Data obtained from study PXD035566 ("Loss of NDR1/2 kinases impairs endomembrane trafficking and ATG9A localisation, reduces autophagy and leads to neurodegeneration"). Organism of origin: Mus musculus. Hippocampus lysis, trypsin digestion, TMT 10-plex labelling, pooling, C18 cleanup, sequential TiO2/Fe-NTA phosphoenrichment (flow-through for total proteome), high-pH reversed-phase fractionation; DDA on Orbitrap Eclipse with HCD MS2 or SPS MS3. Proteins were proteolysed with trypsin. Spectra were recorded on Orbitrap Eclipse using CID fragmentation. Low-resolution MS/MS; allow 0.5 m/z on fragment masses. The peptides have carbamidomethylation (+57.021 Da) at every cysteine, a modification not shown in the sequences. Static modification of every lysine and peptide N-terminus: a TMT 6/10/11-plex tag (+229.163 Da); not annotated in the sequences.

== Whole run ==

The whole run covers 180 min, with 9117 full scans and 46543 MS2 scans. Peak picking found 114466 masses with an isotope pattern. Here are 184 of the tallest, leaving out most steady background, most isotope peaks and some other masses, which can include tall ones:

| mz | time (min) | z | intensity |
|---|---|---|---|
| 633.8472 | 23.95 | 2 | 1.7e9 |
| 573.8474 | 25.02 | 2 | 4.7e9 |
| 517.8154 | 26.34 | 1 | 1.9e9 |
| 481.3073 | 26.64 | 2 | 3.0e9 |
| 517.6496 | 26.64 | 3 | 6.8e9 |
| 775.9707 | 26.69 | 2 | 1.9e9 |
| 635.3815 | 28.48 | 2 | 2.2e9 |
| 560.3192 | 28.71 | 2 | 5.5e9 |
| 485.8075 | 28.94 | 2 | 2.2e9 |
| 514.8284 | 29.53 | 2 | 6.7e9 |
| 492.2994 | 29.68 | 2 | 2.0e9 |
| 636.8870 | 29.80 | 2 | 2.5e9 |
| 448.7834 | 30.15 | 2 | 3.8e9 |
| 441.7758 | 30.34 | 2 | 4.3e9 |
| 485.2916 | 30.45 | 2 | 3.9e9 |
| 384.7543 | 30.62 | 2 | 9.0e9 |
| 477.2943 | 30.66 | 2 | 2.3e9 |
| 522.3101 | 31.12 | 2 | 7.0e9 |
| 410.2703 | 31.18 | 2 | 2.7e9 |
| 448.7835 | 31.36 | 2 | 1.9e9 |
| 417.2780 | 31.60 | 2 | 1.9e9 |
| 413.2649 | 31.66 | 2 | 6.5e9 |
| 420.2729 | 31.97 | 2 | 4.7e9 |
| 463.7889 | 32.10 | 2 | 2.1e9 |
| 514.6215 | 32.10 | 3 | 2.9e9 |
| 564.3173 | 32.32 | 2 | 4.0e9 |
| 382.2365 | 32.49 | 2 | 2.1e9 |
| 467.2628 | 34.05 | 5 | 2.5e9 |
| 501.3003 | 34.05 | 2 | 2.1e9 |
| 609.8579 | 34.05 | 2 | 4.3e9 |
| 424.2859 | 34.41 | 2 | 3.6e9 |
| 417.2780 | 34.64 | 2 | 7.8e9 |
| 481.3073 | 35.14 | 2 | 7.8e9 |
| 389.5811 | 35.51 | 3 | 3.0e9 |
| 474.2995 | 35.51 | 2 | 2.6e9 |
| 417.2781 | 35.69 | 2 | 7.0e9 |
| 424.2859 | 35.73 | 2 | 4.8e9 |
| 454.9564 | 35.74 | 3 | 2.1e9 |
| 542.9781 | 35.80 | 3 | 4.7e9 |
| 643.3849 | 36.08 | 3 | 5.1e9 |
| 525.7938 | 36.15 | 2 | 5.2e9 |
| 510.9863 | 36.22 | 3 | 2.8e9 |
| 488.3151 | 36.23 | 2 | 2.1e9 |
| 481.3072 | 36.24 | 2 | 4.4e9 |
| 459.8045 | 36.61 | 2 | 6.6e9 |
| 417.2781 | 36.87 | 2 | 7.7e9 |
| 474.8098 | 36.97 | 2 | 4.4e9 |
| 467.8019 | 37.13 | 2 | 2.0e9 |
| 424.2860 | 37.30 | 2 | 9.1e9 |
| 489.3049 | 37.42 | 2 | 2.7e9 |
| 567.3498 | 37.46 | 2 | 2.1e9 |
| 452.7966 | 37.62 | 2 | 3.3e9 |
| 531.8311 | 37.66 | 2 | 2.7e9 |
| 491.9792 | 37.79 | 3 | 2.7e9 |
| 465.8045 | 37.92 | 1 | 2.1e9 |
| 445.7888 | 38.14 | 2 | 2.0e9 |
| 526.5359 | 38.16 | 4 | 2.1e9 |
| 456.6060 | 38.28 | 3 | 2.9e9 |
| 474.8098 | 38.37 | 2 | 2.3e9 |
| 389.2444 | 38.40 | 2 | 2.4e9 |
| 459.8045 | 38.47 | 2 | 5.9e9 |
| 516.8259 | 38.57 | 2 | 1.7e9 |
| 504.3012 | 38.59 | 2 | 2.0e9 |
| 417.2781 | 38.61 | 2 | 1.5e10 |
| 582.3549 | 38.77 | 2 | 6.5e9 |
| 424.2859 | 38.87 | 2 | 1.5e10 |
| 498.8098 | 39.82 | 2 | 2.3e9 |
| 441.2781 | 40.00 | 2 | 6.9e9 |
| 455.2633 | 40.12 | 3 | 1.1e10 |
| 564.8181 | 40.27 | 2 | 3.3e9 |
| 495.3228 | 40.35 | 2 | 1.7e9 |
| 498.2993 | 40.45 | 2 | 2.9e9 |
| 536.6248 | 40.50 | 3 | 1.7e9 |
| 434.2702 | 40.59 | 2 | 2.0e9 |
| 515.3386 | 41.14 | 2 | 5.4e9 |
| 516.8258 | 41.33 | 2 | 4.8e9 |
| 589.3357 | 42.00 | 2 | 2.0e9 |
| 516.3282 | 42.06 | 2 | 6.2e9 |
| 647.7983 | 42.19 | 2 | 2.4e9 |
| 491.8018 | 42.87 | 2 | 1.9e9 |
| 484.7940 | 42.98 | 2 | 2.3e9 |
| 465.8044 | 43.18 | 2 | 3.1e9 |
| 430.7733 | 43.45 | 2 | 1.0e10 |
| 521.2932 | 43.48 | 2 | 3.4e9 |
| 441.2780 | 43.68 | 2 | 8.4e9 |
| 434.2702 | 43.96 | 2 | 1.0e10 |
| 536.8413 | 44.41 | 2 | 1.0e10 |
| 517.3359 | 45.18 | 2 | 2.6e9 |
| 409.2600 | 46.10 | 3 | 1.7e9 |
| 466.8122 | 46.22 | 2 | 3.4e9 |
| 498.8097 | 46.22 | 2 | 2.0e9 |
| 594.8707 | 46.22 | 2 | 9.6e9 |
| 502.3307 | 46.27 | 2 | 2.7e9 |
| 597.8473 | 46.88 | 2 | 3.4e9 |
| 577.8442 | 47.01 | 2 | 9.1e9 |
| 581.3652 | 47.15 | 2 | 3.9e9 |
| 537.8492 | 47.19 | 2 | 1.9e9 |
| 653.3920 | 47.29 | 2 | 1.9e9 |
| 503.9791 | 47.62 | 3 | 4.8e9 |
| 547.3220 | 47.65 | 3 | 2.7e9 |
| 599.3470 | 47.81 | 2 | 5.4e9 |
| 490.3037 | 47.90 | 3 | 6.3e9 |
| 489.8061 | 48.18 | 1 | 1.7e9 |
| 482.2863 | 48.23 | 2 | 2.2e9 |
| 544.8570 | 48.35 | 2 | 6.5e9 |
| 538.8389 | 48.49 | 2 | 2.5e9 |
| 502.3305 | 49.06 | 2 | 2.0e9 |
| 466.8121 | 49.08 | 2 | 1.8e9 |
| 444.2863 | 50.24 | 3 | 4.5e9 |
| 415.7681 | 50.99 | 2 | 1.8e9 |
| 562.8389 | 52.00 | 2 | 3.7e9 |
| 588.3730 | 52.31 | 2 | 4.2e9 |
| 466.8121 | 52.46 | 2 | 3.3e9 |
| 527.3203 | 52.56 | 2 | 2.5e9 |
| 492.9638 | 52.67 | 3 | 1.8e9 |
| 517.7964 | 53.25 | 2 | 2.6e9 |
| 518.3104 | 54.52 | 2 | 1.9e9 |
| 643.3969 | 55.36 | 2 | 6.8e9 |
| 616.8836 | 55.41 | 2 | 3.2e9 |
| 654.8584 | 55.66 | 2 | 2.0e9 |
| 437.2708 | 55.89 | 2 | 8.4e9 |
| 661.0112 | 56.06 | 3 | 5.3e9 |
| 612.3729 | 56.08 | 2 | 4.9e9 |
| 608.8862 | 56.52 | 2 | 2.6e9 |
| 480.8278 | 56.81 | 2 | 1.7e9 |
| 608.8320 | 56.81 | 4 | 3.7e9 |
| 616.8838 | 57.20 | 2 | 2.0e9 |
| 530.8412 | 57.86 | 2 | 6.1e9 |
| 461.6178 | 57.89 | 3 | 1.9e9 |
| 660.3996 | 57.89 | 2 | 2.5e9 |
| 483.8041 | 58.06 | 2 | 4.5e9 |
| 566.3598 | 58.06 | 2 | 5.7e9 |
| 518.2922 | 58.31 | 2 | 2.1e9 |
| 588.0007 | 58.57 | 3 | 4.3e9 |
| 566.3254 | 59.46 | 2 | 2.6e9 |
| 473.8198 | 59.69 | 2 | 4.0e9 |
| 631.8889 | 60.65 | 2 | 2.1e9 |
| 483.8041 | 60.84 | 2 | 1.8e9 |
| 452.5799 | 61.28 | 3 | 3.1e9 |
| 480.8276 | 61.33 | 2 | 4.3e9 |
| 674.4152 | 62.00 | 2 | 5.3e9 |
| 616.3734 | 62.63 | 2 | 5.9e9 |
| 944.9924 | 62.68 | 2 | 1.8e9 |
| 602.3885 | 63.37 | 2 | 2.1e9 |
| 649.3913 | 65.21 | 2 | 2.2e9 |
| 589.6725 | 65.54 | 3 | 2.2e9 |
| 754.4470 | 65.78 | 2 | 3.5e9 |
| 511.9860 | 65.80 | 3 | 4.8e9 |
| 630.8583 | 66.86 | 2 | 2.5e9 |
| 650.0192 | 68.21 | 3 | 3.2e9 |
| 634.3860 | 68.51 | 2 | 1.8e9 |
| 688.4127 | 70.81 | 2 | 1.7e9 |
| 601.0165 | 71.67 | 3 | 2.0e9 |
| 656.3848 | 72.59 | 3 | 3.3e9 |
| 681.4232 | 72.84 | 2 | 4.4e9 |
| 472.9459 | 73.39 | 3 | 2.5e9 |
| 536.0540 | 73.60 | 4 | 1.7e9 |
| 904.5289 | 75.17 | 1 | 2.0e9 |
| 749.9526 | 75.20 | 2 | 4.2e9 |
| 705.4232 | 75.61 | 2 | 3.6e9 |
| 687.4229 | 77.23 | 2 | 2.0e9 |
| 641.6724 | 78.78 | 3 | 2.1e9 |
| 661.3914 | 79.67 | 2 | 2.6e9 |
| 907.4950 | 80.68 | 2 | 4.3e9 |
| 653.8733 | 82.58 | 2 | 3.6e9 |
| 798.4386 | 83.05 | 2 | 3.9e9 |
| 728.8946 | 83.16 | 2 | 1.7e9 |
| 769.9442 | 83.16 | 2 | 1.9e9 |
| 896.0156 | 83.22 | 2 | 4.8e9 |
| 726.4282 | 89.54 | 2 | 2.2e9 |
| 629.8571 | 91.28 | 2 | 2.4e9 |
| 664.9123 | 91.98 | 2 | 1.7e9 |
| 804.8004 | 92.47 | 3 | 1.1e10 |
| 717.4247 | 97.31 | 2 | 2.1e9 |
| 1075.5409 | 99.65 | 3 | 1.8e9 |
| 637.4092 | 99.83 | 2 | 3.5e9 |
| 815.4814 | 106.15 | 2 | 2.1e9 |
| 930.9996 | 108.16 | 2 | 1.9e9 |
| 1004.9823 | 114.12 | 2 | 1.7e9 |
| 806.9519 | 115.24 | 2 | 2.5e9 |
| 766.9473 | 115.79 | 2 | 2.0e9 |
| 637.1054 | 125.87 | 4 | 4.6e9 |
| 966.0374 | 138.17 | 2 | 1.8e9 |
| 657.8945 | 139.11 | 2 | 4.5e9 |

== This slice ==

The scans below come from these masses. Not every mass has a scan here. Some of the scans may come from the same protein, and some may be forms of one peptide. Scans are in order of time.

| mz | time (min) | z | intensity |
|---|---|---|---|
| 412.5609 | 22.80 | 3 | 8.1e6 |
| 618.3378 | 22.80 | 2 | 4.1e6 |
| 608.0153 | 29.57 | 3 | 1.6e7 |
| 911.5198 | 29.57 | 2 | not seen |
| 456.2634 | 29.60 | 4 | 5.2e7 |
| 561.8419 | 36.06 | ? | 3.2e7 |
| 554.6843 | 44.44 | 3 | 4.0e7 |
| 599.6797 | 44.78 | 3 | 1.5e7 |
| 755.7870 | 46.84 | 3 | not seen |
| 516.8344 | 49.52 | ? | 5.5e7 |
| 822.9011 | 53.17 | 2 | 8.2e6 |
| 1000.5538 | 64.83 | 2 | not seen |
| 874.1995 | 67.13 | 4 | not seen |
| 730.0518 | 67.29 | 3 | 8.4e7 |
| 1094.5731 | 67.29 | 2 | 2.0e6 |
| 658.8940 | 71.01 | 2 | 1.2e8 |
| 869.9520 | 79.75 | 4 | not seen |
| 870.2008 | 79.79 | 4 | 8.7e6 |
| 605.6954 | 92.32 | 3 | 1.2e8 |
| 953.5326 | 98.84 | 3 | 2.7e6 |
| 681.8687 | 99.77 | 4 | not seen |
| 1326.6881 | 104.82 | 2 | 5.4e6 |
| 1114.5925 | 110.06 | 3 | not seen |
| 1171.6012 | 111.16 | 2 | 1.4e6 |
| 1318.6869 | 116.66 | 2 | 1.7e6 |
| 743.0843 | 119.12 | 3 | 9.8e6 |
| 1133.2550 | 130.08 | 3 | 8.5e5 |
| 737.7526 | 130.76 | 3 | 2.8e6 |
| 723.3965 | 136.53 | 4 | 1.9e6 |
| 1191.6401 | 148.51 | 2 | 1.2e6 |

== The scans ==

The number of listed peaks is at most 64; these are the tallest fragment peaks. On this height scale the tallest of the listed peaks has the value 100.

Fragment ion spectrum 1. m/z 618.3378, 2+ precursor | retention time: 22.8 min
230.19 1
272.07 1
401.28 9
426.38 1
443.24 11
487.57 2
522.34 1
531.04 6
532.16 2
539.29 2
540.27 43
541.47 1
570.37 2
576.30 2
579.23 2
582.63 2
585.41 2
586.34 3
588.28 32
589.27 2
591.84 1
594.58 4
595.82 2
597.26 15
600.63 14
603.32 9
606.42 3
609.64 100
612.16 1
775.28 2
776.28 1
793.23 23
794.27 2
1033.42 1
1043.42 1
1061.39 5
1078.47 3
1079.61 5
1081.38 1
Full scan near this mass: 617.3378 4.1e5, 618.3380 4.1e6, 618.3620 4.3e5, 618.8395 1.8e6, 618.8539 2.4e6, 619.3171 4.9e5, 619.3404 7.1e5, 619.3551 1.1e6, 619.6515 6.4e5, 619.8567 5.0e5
Interpretation: GRPPSSYSR (very strong, 99%)
Peak labels:
  793.23 y7
  443.24 b2
  540.27 b3
  1061.39 b8
  609.64 p-H2O++
  541.47 b3 isotope

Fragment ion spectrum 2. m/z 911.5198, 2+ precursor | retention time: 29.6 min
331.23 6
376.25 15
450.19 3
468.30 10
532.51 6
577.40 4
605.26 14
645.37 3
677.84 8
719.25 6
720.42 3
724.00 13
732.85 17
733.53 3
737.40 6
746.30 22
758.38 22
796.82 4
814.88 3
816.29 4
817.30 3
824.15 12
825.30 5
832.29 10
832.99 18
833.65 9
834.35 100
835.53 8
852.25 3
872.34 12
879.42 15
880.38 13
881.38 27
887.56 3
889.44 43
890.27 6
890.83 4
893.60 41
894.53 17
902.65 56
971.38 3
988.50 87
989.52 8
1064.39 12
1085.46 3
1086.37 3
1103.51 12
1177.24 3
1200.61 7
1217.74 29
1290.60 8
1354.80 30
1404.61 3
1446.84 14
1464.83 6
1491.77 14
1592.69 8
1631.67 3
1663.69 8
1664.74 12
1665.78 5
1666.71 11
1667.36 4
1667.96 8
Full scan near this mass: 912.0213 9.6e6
Interpretation: THHNDTELIRK (very strong, 99%)
Peak labels:
  376.25 y1
  532.51 y2
  645.37 y3
  758.38 y4
  887.56 y5
  988.50 y6
  1103.51 y7
  1217.74 y8
  1354.80 y9
  677.84 y9++
  1491.77 y10
  746.30 y10++
  331.23 b1
  468.30 b2
  605.26 b3
  719.25 b4
  834.35 b5
  1064.39 b7
  1290.60 b9
  1446.84 b10
  724.00 b10++
  1085.46 y7-H2O
  1200.61 y8-NH3
  737.40 y10-H2O++
  450.19 b2-H2O
  816.29 b5-H2O
  577.40 a3
  902.65 p-H2O++
  720.42 b4 isotope
  835.53 b5 isotope
  989.52 y6 isotope

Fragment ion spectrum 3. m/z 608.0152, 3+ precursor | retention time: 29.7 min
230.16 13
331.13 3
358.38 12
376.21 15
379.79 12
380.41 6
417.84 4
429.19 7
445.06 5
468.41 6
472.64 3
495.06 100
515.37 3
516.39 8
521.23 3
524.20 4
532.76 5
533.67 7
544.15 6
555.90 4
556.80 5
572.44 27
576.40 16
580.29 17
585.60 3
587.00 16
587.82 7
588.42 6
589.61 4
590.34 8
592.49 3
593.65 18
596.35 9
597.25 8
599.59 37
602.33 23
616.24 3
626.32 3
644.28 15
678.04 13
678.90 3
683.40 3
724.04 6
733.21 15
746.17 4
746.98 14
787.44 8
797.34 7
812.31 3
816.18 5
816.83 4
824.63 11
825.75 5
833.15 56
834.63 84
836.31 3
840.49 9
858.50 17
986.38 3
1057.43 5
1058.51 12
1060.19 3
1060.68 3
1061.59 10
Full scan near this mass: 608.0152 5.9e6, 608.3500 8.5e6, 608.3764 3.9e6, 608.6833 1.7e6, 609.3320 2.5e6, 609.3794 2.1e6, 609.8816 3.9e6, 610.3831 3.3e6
The same neutral mass as scan 2, in a different charge state and at about the same time. The peaks in common include scan 2's b1, b5, b10++, y1 and y9++.
Interpretation: THHNDTELIRK (very strong, 99%)
Peak labels:
  376.21 y1
  379.79 y4++
  495.06 y6++
  678.04 y9++
  331.13 b1
  834.63 b5
  417.84 b5++
  532.76 b7++
  724.04 b10++
  358.38 y1-H2O
  515.37 y2-NH3
  580.29 b8-H2O++
  602.33 p-H2O+++

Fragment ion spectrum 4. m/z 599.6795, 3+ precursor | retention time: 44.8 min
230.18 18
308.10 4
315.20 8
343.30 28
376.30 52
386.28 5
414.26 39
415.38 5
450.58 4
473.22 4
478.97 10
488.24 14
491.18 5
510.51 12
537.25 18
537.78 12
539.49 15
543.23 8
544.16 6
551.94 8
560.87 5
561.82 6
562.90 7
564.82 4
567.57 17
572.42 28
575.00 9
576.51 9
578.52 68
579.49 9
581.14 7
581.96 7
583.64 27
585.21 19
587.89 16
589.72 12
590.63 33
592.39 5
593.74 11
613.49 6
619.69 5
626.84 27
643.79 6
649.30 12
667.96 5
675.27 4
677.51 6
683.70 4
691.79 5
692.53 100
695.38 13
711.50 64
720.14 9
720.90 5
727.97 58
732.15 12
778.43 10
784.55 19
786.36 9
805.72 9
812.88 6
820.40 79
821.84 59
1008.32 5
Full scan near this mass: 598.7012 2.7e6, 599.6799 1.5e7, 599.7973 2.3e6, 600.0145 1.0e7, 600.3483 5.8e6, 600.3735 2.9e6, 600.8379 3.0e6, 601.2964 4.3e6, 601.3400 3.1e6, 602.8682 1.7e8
Interpretation: LAPPSPAREGTDK (very strong, 99%)
Peak labels:
  376.30 y1
  491.18 y2
  592.39 y3
  649.30 y4
  778.43 y5
  551.94 y8++
  643.79 y10++
  692.53 y11++
  727.97 y12++
  343.30 b1
  414.26 b2
  695.38 b5
  510.51 b8++
  575.00 b9++
  711.50 b12++
  473.22 y2-H2O
  677.51 b5-H2O
  315.20 a1
  386.28 a2
  593.74 p-H2O+++
  415.38 b2 isotope

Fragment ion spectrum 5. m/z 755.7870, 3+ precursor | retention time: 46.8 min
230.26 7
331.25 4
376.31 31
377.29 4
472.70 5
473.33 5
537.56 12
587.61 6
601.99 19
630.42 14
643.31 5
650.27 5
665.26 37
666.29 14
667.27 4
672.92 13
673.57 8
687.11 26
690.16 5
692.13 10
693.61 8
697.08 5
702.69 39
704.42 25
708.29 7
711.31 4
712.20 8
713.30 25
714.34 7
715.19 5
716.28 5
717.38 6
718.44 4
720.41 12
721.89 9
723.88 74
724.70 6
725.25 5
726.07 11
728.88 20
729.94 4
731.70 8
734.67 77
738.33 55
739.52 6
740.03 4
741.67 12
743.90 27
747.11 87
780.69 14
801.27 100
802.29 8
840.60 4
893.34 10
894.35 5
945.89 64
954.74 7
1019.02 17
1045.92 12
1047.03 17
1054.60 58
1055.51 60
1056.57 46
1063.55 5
Interpretation: KKEEGIIDSSDK (very strong, 99%)
Peak labels:
  376.31 y1
  665.26 y4
  893.34 y6
  1063.55 y8
  587.61 b1
  537.56 b3++
  601.99 b4++
  630.42 b5++
  687.11 b6++
  743.90 b7++
  801.27 b8++
  945.89 b11++
  734.67 b7-H2O++
  377.29 y1 isotope
  666.29 y4 isotope
  894.35 y6 isotope

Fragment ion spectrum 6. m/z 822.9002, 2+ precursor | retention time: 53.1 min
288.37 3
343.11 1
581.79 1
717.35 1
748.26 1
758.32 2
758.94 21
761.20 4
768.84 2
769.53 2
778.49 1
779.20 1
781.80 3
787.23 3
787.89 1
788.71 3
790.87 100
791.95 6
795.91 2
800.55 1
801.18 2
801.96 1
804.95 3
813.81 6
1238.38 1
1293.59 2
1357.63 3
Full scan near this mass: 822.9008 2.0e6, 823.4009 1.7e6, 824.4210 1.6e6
Interpretation: ITTTAACM(+15.99)M(+15.99)DLR (strong, 90%)
Peak labels:
  288.37 y2
  788.71 b6
  1357.63 b10
  813.81 p-H2O++

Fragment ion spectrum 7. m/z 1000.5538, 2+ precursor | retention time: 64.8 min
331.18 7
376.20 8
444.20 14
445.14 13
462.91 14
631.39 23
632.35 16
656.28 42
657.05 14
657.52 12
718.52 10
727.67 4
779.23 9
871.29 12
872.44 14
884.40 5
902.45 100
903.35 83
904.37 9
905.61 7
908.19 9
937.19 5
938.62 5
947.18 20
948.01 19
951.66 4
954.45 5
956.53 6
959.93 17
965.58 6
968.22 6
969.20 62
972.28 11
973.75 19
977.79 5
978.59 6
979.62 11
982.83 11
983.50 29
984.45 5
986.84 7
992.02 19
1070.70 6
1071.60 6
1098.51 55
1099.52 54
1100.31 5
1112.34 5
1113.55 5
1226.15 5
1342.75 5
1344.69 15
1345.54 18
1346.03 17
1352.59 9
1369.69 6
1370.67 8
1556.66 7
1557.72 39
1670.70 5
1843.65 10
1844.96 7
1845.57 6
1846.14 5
Interpretation: TLPDSQQVPSSPASK (very strong, 99%)
Peak labels:
  376.20 y1
  631.39 y4
  718.52 y5
  902.45 y7
  1344.69 y11
  1556.66 y13
  779.23 y13++
  331.18 b1
  444.20 b2
  656.28 b4
  871.29 b6
  1098.51 b8
  1369.69 b11
  884.40 y7-H2O
  983.50 y8-H2O
  1352.59 b11-NH3

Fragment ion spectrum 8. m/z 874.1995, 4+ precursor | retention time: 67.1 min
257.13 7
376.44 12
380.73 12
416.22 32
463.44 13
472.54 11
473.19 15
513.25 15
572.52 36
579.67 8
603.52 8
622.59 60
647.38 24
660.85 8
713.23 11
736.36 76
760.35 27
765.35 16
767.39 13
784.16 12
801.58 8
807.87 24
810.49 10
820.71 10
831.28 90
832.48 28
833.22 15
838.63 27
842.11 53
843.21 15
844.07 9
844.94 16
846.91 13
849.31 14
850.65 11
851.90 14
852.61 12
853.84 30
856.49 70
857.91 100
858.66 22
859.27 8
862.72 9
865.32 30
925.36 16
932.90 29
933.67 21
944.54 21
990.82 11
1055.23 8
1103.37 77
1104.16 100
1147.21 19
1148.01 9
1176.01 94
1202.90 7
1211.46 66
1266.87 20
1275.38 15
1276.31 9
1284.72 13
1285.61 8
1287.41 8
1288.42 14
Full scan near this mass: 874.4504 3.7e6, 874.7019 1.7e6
Interpretation: M(+15.99)AQALALQAGSPEDGAPPRGSESTPDSLHK isolated at M+1 (very strong, 99%)
Peak labels:
  376.44 y1
  513.25 y2
  257.13 y2++
  713.23 y4
  925.36 y6
  463.44 y6++
  603.52 y15+++
  932.90 y16++
  622.59 y16+++
  990.82 y17++
  660.85 y17+++
  1055.23 y18++
  1103.37 y19++
  736.36 y19+++
  1147.21 y20++
  765.35 y20+++
  1176.01 y21++
  784.16 y21+++
  1211.46 y22++
  807.87 y22+++
  1275.38 y23++
  850.65 y23+++
  647.38 b4
  760.35 b5
  831.28 b6
  416.22 b6++
  944.54 b7
  572.52 b9++
  1284.72 b24++
  810.49 y5-H2O
  1202.90 y22-NH3++
  832.48 b6 isotope

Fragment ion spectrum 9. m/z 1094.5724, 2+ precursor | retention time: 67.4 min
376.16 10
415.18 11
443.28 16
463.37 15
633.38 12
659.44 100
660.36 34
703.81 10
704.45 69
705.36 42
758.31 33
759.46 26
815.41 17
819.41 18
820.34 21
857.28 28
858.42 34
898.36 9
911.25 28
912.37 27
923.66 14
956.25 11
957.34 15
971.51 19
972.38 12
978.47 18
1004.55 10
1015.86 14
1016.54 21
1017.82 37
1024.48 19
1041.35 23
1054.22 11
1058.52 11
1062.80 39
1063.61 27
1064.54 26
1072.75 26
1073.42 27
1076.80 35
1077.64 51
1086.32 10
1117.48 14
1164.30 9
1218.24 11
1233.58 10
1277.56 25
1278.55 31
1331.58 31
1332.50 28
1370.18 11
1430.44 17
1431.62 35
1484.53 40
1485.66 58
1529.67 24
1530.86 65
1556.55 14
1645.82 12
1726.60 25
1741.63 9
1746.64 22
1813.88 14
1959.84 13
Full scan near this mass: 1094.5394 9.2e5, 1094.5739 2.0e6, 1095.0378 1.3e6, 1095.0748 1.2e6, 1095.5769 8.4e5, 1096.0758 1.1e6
Interpretation: NVTDVVNTCHDAGISK (very strong, 99%)
Peak labels:
  376.16 y1
  463.37 y2
  633.38 y4
  704.45 y5
  819.41 y6
  956.25 y7
  1331.58 y10
  1430.44 y11
  1529.67 y12
  443.28 b2
  659.44 b4
  758.31 b5
  857.28 b6
  971.51 b7
  1072.75 b8
  1484.53 b11
  415.18 a2
  1086.32 p-NH3++
  660.36 b4 isotope
  972.38 b7 isotope
  1332.50 y10 isotope

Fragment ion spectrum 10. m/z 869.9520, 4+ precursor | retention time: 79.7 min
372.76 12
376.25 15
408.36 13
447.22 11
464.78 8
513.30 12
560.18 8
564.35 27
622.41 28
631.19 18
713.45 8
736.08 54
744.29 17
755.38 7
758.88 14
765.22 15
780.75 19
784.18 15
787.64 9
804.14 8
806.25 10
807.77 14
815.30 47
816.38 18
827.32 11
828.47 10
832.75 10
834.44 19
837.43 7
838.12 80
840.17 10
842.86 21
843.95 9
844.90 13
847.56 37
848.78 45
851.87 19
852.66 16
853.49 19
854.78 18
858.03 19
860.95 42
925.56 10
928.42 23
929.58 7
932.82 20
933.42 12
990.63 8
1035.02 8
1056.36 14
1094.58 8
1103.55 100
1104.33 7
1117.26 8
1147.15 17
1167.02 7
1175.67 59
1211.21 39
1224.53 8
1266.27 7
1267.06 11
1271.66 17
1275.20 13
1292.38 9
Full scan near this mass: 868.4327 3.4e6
Interpretation: MAQALALQAGSPEDGAPPRGSESTPDSLHK (very strong, 99%)
Peak labels:
  376.25 y1
  513.30 y2
  713.45 y4
  925.56 y6
  932.82 y16++
  990.63 y17++
  1103.55 y19++
  736.08 y19+++
  1147.15 y20++
  765.22 y20+++
  1175.67 y21++
  1211.21 y22++
  1275.20 y23++
  560.18 b3
  631.19 b4
  744.29 b5
  815.30 b6
  928.42 b7
  1056.36 b8
  1271.66 b11
  1224.53 y9-H2O
  1094.58 y19-H2O++
  816.38 b6 isotope
  929.58 b7 isotope

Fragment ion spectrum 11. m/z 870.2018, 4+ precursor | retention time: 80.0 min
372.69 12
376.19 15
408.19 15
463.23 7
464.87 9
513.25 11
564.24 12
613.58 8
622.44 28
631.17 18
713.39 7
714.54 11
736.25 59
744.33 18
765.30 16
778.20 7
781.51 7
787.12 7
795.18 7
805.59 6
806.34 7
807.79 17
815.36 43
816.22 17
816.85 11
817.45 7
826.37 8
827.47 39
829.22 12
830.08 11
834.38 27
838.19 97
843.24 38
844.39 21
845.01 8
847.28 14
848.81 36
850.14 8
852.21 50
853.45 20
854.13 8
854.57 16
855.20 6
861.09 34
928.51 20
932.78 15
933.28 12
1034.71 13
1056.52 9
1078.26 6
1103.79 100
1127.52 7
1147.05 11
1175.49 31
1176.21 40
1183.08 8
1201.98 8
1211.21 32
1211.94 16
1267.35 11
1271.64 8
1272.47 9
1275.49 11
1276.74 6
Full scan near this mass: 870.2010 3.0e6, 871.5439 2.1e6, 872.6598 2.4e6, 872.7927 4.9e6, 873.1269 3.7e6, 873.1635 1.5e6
Interpretation: MAQALALQAGSPEDGAPPRGSESTPDSLHK isolated at M+1 (strong, 90%)
Peak labels:
  376.19 y1
  513.25 y2
  713.39 y4
  463.23 y6++
  932.78 y16++
  1103.79 y19++
  736.25 y19+++
  1147.05 y20++
  765.30 y20+++
  1175.49 y21++
  1211.21 y22++
  807.79 y22+++
  1275.49 y23++
  631.17 b4
  744.33 b5
  815.36 b6
  928.51 b7
  464.87 b7++
  1056.52 b8
  1127.52 b9
  1271.64 b11
  1183.08 b22++
  1276.74 b24++
  1034.71 b29+++
  1201.98 y22-H2O++
  826.37 b15-H2O++
  816.22 b6 isotope

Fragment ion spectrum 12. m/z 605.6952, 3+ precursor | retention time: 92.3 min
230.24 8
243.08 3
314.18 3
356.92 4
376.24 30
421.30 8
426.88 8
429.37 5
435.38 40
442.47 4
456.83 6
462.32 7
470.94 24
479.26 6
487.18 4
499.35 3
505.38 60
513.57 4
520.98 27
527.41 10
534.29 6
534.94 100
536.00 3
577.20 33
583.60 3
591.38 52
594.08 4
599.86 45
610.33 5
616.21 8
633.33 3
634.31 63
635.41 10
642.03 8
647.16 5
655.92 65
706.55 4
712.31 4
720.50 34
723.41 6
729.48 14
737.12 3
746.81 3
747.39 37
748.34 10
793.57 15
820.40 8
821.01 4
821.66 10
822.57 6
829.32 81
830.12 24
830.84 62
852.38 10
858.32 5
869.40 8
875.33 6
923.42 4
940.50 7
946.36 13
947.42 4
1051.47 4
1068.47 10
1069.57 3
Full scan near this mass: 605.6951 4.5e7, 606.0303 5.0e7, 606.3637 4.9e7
Interpretation: LRQLEAQLEEK (very strong, 99%)
Peak labels:
  376.24 y1
  505.38 y2
  634.31 y3
  747.39 y4
  875.33 y5
  946.36 y6
  737.12 y10++
  499.35 b2
  314.18 b3++
  869.40 b5
  435.38 b5++
  940.50 b6
  470.94 b6++
  1068.47 b7
  534.94 b7++
  591.38 b8++
  655.92 b9++
  720.50 b10++
  487.18 y2-H2O
  616.21 y3-H2O
  729.48 y4-H2O
  610.33 b3-NH3
  723.41 b4-NH3
  599.86 p-H2O+++
  635.41 y3 isotope
  748.34 y4 isotope
  947.42 y6 isotope
  1069.57 b7 isotope

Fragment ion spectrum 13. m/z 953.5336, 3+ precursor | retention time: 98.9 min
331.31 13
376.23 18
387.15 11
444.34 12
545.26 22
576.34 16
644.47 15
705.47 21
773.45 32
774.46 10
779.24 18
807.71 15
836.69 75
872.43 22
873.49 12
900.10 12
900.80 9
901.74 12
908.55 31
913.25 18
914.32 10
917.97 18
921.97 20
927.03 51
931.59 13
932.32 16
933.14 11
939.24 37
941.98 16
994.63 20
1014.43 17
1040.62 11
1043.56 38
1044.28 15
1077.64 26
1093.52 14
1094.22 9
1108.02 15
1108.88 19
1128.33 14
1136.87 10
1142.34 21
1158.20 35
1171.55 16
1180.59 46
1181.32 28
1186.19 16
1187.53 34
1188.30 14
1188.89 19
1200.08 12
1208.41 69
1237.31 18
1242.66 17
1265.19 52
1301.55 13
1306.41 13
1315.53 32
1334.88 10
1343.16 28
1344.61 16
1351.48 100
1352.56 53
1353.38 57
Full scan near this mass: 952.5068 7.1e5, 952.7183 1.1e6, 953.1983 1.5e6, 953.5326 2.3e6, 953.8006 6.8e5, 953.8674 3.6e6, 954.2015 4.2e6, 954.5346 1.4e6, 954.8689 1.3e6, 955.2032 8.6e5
Interpretation: TLTVEVSVETIRNPQQEESLK (very strong, 99%)
Peak labels:
  376.23 y1
  576.34 y3
  705.47 y4
  1187.53 y8
  1301.55 y9
  900.80 y13++
  1043.56 y16++
  1108.02 y17++
  1208.41 y19++
  444.34 b2
  545.26 b3
  773.45 b5
  872.43 b6
  779.24 b12++
  1077.64 b17++
  1142.34 b18++
  1040.62 b8-H2O
  836.69 b13++ or y12++
  774.46 b5 isotope
  873.49 b6 isotope

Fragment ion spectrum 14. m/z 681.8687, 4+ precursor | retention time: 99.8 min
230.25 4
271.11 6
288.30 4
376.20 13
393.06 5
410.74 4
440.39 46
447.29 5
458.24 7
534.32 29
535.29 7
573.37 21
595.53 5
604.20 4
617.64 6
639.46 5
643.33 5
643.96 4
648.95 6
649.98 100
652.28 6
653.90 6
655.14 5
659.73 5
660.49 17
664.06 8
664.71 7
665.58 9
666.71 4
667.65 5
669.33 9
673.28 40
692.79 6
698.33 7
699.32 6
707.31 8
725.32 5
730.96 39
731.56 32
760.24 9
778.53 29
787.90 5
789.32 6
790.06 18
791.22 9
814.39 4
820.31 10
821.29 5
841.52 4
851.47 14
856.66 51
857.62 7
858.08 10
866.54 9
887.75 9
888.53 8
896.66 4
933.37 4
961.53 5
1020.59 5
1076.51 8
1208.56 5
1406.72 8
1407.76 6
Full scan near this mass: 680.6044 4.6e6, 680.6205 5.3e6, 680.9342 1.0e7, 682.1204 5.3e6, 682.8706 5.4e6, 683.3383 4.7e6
Interpretation: EFSNLISLGTDRRLDEDSAK (very strong, 99%)
Peak labels:
  376.20 y1
  447.29 y2
  534.32 y3
  778.53 y5
  896.66 y14++
  673.28 y16+++
  707.31 b4
  820.31 b5
  933.37 b6
  1020.59 b7
  1406.72 b11
  649.98 b15+++
  730.96 b17+++
  760.24 b18+++ or y5-H2O
  887.75 y14-H2O++ or y14-NH3++
  535.29 y3 isotope
  821.29 b5 isotope
  1407.76 b11 isotope

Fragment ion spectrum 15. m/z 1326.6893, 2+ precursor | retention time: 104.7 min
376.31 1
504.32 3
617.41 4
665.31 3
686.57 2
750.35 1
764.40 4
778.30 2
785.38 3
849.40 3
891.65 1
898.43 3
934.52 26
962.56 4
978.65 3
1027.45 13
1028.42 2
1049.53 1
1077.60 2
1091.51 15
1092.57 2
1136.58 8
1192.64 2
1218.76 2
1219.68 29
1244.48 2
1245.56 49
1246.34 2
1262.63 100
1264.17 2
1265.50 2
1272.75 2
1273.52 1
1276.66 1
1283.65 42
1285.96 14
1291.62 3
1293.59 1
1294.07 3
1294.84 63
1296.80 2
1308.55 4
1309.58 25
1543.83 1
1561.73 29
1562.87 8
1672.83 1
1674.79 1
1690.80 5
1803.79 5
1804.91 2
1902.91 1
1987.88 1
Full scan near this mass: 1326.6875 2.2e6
Interpretation: M(+15.99)TANSVLEPGNSEVSLICEK (very strong, 99%)
Peak labels:
  376.31 y1
  665.31 y3
  978.65 y6
  1077.60 y7
  1561.73 y12
  1690.80 y13
  1803.79 y14
  750.35 b5
  849.40 b6
  962.56 b7
  1091.51 b8
  1245.56 b10
  1674.79 b14
  1672.83 y13-H2O
  934.52 a7
  1092.57 b8 isotope
  1562.87 y12 isotope
  1804.91 y14 isotope

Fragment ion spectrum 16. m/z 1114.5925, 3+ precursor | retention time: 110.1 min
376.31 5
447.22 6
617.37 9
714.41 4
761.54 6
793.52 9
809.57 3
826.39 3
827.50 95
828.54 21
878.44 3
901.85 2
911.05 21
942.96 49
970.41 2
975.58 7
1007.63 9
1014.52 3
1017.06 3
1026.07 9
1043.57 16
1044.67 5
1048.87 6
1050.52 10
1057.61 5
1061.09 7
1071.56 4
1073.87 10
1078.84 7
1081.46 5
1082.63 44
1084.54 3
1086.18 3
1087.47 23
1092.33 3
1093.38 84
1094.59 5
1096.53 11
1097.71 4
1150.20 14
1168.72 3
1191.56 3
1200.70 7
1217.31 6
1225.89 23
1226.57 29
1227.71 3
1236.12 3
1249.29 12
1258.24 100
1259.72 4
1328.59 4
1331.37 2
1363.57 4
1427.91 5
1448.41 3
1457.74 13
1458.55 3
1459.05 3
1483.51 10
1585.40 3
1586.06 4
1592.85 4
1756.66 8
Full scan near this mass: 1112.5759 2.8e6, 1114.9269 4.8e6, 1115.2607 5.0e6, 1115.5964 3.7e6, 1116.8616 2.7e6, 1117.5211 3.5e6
Interpretation: M(+15.99)GPPGRESVSLAGTPSDETLATDPLGLAK (very strong, 98%)
Peak labels:
  376.31 y1
  447.22 y2
  617.37 y4
  827.50 y6
  1043.57 y8
  1457.74 y12
  1050.52 y19++
  1093.38 y20++
  970.41 b7
  1057.61 b8
  714.41 b12++
  793.52 b14++
  942.96 b17++
  1007.63 b18++
  1150.20 b21++
  1200.70 b22++
  1258.24 b23++
  1448.41 b27++
  809.57 y6-H2O
  1096.53 y9-H2O
  1084.54 y20-H2O++
  1226.57 b10-NH3
  1191.56 b22-H2O++
  1249.29 b23-H2O++
  1483.51 y28++ or b28++
  828.54 y6 isotope
  1044.67 y8 isotope
  1097.71 y9-H2O isotope
  1458.55 y12 isotope

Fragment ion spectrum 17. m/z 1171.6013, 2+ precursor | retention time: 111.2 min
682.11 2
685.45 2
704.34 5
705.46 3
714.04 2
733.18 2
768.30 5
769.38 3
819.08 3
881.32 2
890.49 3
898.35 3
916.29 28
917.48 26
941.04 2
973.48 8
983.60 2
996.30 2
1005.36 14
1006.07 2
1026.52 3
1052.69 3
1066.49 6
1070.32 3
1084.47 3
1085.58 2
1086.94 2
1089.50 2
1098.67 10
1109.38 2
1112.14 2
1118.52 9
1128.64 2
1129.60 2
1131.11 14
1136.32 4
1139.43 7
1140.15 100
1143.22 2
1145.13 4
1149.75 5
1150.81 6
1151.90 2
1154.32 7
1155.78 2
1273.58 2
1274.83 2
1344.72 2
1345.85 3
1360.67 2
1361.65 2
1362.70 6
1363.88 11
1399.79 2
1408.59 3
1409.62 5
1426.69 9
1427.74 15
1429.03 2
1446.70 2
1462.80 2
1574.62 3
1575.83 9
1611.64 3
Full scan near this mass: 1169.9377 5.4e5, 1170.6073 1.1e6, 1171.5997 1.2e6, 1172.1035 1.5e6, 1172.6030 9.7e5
Interpretation: IM(+15.99)YDLTSKPPGTTEWE (very strong, 99%)
Peak labels:
  819.08 y7
  916.29 y8
  1360.67 y10
  1574.62 y12
  768.30 b4
  1426.69 b8
  1005.36 b14++
  704.34 y6-H2O
  898.35 y8-H2O
  1408.59 b8-H2O
  1409.62 b8-NH3
  705.46 y6-H2O isotope
  769.38 b4 isotope

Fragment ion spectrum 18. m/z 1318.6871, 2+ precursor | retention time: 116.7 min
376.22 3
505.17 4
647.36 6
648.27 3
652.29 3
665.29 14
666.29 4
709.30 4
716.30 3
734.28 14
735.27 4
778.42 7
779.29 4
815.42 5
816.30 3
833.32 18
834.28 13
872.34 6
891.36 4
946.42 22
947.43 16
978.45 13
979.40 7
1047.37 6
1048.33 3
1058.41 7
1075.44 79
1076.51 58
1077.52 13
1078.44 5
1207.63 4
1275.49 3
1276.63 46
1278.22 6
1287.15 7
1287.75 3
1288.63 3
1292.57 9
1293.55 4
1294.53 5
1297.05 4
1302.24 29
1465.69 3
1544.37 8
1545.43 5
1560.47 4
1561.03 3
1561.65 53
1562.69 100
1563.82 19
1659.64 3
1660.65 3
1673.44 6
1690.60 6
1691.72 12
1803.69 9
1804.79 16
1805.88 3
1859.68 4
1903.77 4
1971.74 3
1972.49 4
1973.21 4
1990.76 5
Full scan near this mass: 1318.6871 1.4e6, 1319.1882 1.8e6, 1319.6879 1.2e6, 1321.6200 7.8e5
Against scan 15, this peptide measures about 16.00 Da lighter. The peaks in common include that scan's y1, y3, y6, y7, y12 and y14. Moved by the same mass: that scan's b5 to 734.28, b6 to 833.32, b7 to 946.42, b8 to 1075.44.
Interpretation: MTANSVLEPGNSEVSLICEK (very strong, 99%)
Peak labels:
  376.22 y1
  665.29 y3
  778.42 y4
  891.36 y5
  978.45 y6
  1077.52 y7
  1293.55 y9
  1561.65 y12
  1803.69 y14
  734.28 b5
  833.32 b6
  946.42 b7
  1075.44 b8
  1275.49 y9-H2O
  1276.63 y9-NH3
  716.30 b5-H2O
  815.42 b6-H2O
  1058.41 b8-NH3
  666.29 y3 isotope
  735.27 b5 isotope
  779.29 y4 isotope
  947.43 b7 isotope
  979.40 y6 isotope
  1076.51 b8 isotope
  1078.44 y7 isotope

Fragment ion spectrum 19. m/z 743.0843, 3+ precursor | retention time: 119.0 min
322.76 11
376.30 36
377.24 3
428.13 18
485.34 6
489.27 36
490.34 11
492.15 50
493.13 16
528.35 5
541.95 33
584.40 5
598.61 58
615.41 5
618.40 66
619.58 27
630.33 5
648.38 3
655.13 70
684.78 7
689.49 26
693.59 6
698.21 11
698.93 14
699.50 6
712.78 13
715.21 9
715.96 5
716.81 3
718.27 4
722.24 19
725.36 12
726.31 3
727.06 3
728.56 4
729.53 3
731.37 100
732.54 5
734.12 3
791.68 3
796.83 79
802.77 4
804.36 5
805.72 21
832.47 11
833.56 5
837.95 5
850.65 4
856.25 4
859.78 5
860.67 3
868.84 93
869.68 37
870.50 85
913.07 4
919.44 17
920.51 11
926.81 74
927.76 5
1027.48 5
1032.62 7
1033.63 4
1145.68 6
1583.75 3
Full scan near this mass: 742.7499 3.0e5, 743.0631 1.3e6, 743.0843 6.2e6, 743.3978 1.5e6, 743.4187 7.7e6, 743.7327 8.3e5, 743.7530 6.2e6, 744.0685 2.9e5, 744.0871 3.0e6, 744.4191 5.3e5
Interpretation: M(+15.99)DPHENILLSTLEIK (very strong, 99%)
Peak labels:
  376.30 y1
  489.27 y2
  618.40 y3
  731.37 y4
  832.47 y5
  919.44 y6
  1032.62 y7
  1145.68 y8
  630.33 y9++
  868.84 y13++
  492.15 b2
  726.31 b4
  428.13 b5++
  485.34 b6++
  541.95 b7++
  598.61 b8++
  655.13 b9++
  805.72 b12++
  926.81 b14++
  689.49 b10-H2O++
  698.21 b10++ or a4
  796.83 b12-H2O++ or b12-NH3++
  490.34 y2 isotope
  493.13 b2 isotope
  619.58 y3 isotope
  732.54 y4 isotope
  833.56 y5 isotope
  920.51 y6 isotope
  1033.63 y7 isotope

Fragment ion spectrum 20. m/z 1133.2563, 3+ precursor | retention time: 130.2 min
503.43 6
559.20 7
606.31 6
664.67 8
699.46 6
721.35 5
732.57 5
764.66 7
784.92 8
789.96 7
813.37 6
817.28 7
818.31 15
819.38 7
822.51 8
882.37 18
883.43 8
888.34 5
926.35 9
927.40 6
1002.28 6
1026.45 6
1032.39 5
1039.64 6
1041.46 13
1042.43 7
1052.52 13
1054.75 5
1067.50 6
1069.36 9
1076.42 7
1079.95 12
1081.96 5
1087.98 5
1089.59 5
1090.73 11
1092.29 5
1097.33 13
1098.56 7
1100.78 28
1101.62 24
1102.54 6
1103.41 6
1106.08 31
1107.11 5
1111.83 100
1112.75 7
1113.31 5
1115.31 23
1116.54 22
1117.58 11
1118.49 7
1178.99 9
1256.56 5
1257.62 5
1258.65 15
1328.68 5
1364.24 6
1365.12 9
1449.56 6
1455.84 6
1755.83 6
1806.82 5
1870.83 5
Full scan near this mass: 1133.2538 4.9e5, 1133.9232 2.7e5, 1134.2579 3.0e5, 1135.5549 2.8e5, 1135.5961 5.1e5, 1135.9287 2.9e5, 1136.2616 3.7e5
Interpretation: ATTPVNIDSQAQLADDILNAPHPDM(+15.99)FK isolated at M+1 (weak, 60%); or ATTPVNIDSQ(+0.98)AQLADDILNAPHPDM(+15.99)FK (very weak, 15%); or ATTPVNIDSQAQLADDILN(+0.98)APHPDM(+15.99)FK (very weak, 10%)
The extra dalton could be deamidation or an isotope peak.
Peak labels, assuming the first:
  882.37 y5
  1178.99 y19++
  699.46 b5
  813.37 b6
  1041.46 b8
  1256.56 b10
  1455.84 b12
  784.92 b13++
  1258.65 b22++
  1364.24 b24++
  1039.64 b18-H2O++
  926.35 b7 or b16-H2O++
  883.43 y5 isotope
  1042.43 b8 isotope
  1257.62 b10 isotope

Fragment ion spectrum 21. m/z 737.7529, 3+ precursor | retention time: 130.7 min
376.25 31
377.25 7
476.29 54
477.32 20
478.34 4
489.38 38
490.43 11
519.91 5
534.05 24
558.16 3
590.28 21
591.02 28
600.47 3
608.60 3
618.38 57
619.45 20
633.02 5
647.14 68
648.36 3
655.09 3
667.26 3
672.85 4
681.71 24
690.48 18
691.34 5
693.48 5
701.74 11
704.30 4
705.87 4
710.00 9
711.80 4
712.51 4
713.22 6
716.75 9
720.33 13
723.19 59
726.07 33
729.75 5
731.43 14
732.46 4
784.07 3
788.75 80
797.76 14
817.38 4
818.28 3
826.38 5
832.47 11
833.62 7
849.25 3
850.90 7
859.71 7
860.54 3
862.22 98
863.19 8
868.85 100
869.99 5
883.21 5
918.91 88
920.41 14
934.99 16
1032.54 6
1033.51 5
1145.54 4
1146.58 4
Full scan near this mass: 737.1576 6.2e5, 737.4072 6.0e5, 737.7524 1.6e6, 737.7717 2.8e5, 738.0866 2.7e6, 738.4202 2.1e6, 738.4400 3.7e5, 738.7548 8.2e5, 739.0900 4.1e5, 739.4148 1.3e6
Relative to scan 19, this peptide measures about 15.99 Da lighter. The peaks in common include that scan's y1, y2, y3, y4, y5, y7 and y13++. Moved by the same mass, divided by the ion's charge: scan 19's b2 to 476.29, b7++ to 534.05, b8++ to 590.28, b9++ to 647.14, b12++ to 797.76.
Interpretation: MDPHENILLSTLEIK (very strong, 99%)
Peak labels:
  376.25 y1
  489.38 y2
  618.38 y3
  731.43 y4
  832.47 y5
  1032.54 y7
  868.85 y13++
  476.29 b2
  534.05 b7++
  590.28 b8++
  647.14 b9++
  690.48 b10++
  797.76 b12++
  862.22 b13++
  918.91 b14++
  600.47 y3-H2O
  377.25 y1 isotope
  490.43 y2 isotope
  619.45 y3 isotope
  732.46 y4 isotope
  833.62 y5 isotope

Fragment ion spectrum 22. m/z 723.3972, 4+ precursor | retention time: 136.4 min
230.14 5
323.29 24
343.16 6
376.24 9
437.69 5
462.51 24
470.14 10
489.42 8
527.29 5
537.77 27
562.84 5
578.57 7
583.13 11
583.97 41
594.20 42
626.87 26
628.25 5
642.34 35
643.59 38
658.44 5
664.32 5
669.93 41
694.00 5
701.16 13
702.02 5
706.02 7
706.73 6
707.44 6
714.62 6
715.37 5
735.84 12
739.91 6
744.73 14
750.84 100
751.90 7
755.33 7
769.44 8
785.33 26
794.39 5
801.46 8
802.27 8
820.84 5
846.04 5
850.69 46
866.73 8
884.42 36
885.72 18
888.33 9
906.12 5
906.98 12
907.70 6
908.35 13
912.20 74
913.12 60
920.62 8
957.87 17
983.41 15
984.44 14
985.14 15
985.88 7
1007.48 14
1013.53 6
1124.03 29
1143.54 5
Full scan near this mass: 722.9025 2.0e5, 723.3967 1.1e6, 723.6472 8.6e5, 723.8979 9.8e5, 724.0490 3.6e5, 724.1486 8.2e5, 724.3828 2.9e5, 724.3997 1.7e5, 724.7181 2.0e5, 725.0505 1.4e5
Interpretation: ILADLEEENRNLQAEYDRLK (very strong, 99%)
Peak labels:
  376.24 y1
  489.42 y2
  323.29 y3++
  462.51 y5++
  739.91 y10++
  583.97 y12+++
  669.93 y14+++
  750.84 y16+++
  343.16 b1
  527.29 b3
  642.34 b4
  1013.53 b7
  1124.03 b17++
  884.42 b6 or b13++

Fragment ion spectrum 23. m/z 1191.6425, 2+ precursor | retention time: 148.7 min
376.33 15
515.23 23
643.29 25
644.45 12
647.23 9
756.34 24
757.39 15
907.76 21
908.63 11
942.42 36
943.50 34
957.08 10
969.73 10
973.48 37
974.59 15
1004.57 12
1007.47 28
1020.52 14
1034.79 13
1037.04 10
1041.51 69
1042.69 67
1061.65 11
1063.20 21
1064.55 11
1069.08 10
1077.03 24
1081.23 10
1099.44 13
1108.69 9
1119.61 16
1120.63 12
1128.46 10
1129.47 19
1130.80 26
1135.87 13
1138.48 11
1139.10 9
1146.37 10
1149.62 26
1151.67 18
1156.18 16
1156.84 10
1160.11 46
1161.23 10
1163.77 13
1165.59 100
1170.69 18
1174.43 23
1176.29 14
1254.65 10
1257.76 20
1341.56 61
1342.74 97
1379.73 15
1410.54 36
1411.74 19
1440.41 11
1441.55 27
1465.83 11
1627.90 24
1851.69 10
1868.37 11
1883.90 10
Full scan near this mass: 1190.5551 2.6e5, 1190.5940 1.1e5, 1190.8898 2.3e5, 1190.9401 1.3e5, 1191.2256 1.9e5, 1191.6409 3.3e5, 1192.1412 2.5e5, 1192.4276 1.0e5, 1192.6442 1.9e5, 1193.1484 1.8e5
Interpretation: VADQLWVPDTYFLNDK (very strong, 99%)
Peak labels:
  376.33 y1
  1129.47 y7
  1341.56 y9
  515.23 b3
  643.29 b4
  756.34 b5
  942.42 b6
  1041.51 b7
  1138.48 b8
  644.45 b4 isotope
  757.39 b5 isotope

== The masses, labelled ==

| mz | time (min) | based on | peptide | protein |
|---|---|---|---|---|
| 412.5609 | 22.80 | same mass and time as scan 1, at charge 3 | GRPPSSYSR | Ppfia3 |
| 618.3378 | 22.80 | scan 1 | GRPPSSYSR | Ppfia3 |
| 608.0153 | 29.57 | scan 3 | THHNDTELIRK | Gmps |
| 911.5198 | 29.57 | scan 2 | THHNDTELIRK | Gmps |
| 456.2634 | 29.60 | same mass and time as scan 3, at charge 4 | THHNDTELIRK | Gmps |
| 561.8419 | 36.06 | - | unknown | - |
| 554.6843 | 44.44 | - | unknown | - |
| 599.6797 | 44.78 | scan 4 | LAPPSPAREGTDK | Ppfia3 |
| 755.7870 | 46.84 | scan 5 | KKEEGIIDSSDK | Eif5 |
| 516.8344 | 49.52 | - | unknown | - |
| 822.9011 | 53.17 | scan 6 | ITTTAACM(+15.99)M(+15.99)DLR | Gabrb2 (or a close relative) |
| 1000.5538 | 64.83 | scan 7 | TLPDSQQVPSSPASK | Rgs12 |
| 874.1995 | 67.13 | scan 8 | M(+15.99)AQALALQAGSPEDGAPPRGSESTPDSLHK isolated at M+1 | Ppfia3 |
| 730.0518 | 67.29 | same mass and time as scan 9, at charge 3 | NVTDVVNTCHDAGISK | Rtcb |
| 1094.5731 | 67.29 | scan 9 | NVTDVVNTCHDAGISK | Rtcb |
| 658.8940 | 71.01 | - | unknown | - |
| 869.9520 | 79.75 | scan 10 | MAQALALQAGSPEDGAPPRGSESTPDSLHK | Ppfia3 |
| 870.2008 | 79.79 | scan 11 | MAQALALQAGSPEDGAPPRGSESTPDSLHK isolated at M+1 | Ppfia3 |
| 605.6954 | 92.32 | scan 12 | LRQLEAQLEEK | Ppfia3 |
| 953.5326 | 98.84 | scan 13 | TLTVEVSVETIRNPQQEESLK | Bag2 |
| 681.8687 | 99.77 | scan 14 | EFSNLISLGTDRRLDEDSAK | Ppfia3 |
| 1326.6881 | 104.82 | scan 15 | M(+15.99)TANSVLEPGNSEVSLICEK | RO60 |
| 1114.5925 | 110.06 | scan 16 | M(+15.99)GPPGRESVSLAGTPSDETLATDPLGLAK | Ppfia3 |
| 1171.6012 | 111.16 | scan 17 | IM(+15.99)YDLTSKPPGTTEWE | Gmps |
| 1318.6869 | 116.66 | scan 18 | MTANSVLEPGNSEVSLICEK | RO60 |
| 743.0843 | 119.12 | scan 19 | M(+15.99)DPHENILLSTLEIK | Gabrb2 |
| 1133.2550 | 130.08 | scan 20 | ATTPVNIDSQAQLADDILNAPHPDM(+15.99)FK isolated at M+1 (uncertain) | Rgs12 |
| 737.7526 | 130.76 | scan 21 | MDPHENILLSTLEIK | Gabrb2 |
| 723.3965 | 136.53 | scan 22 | ILADLEEENRNLQAEYDRLK | Dmd |
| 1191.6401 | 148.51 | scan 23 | VADQLWVPDTYFLNDK | Gabrb2 (or a close relative) |

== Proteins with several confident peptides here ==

- Scans 1, 4, 8, 10, 11, 12, 14 and 16: 6 peptides of Liprin-alpha-3 (Ppfia3, P60469). These scans cover residues 399-409, 499-507, 679-691, 727-756, 779-807 and 1103-1122 of its 1194 residues.
- Scans 2, 3 and 17: 2 peptides of GMP synthase [glutamine-hydrolyzing] (Gmps, Q3THK7). These scans cover residues 390-400 and 678-693 of its 693 residues.
- Scans 6, 19, 21 and 23: 3 peptides of Gamma-aminobutyric acid receptor subunit beta-2 (Gabrb2, P63137). These scans cover residues 111-126, 154-165 and 398-412 of its 512 residues. 2 of the peptides could also come from a close relative.
- Scans 7 and 20: 2 peptides of Regulator of G-protein signaling 12 (Rgs12, Q8CGE9). These scans cover residues 778-804 and 840-854 of its 1381 residues.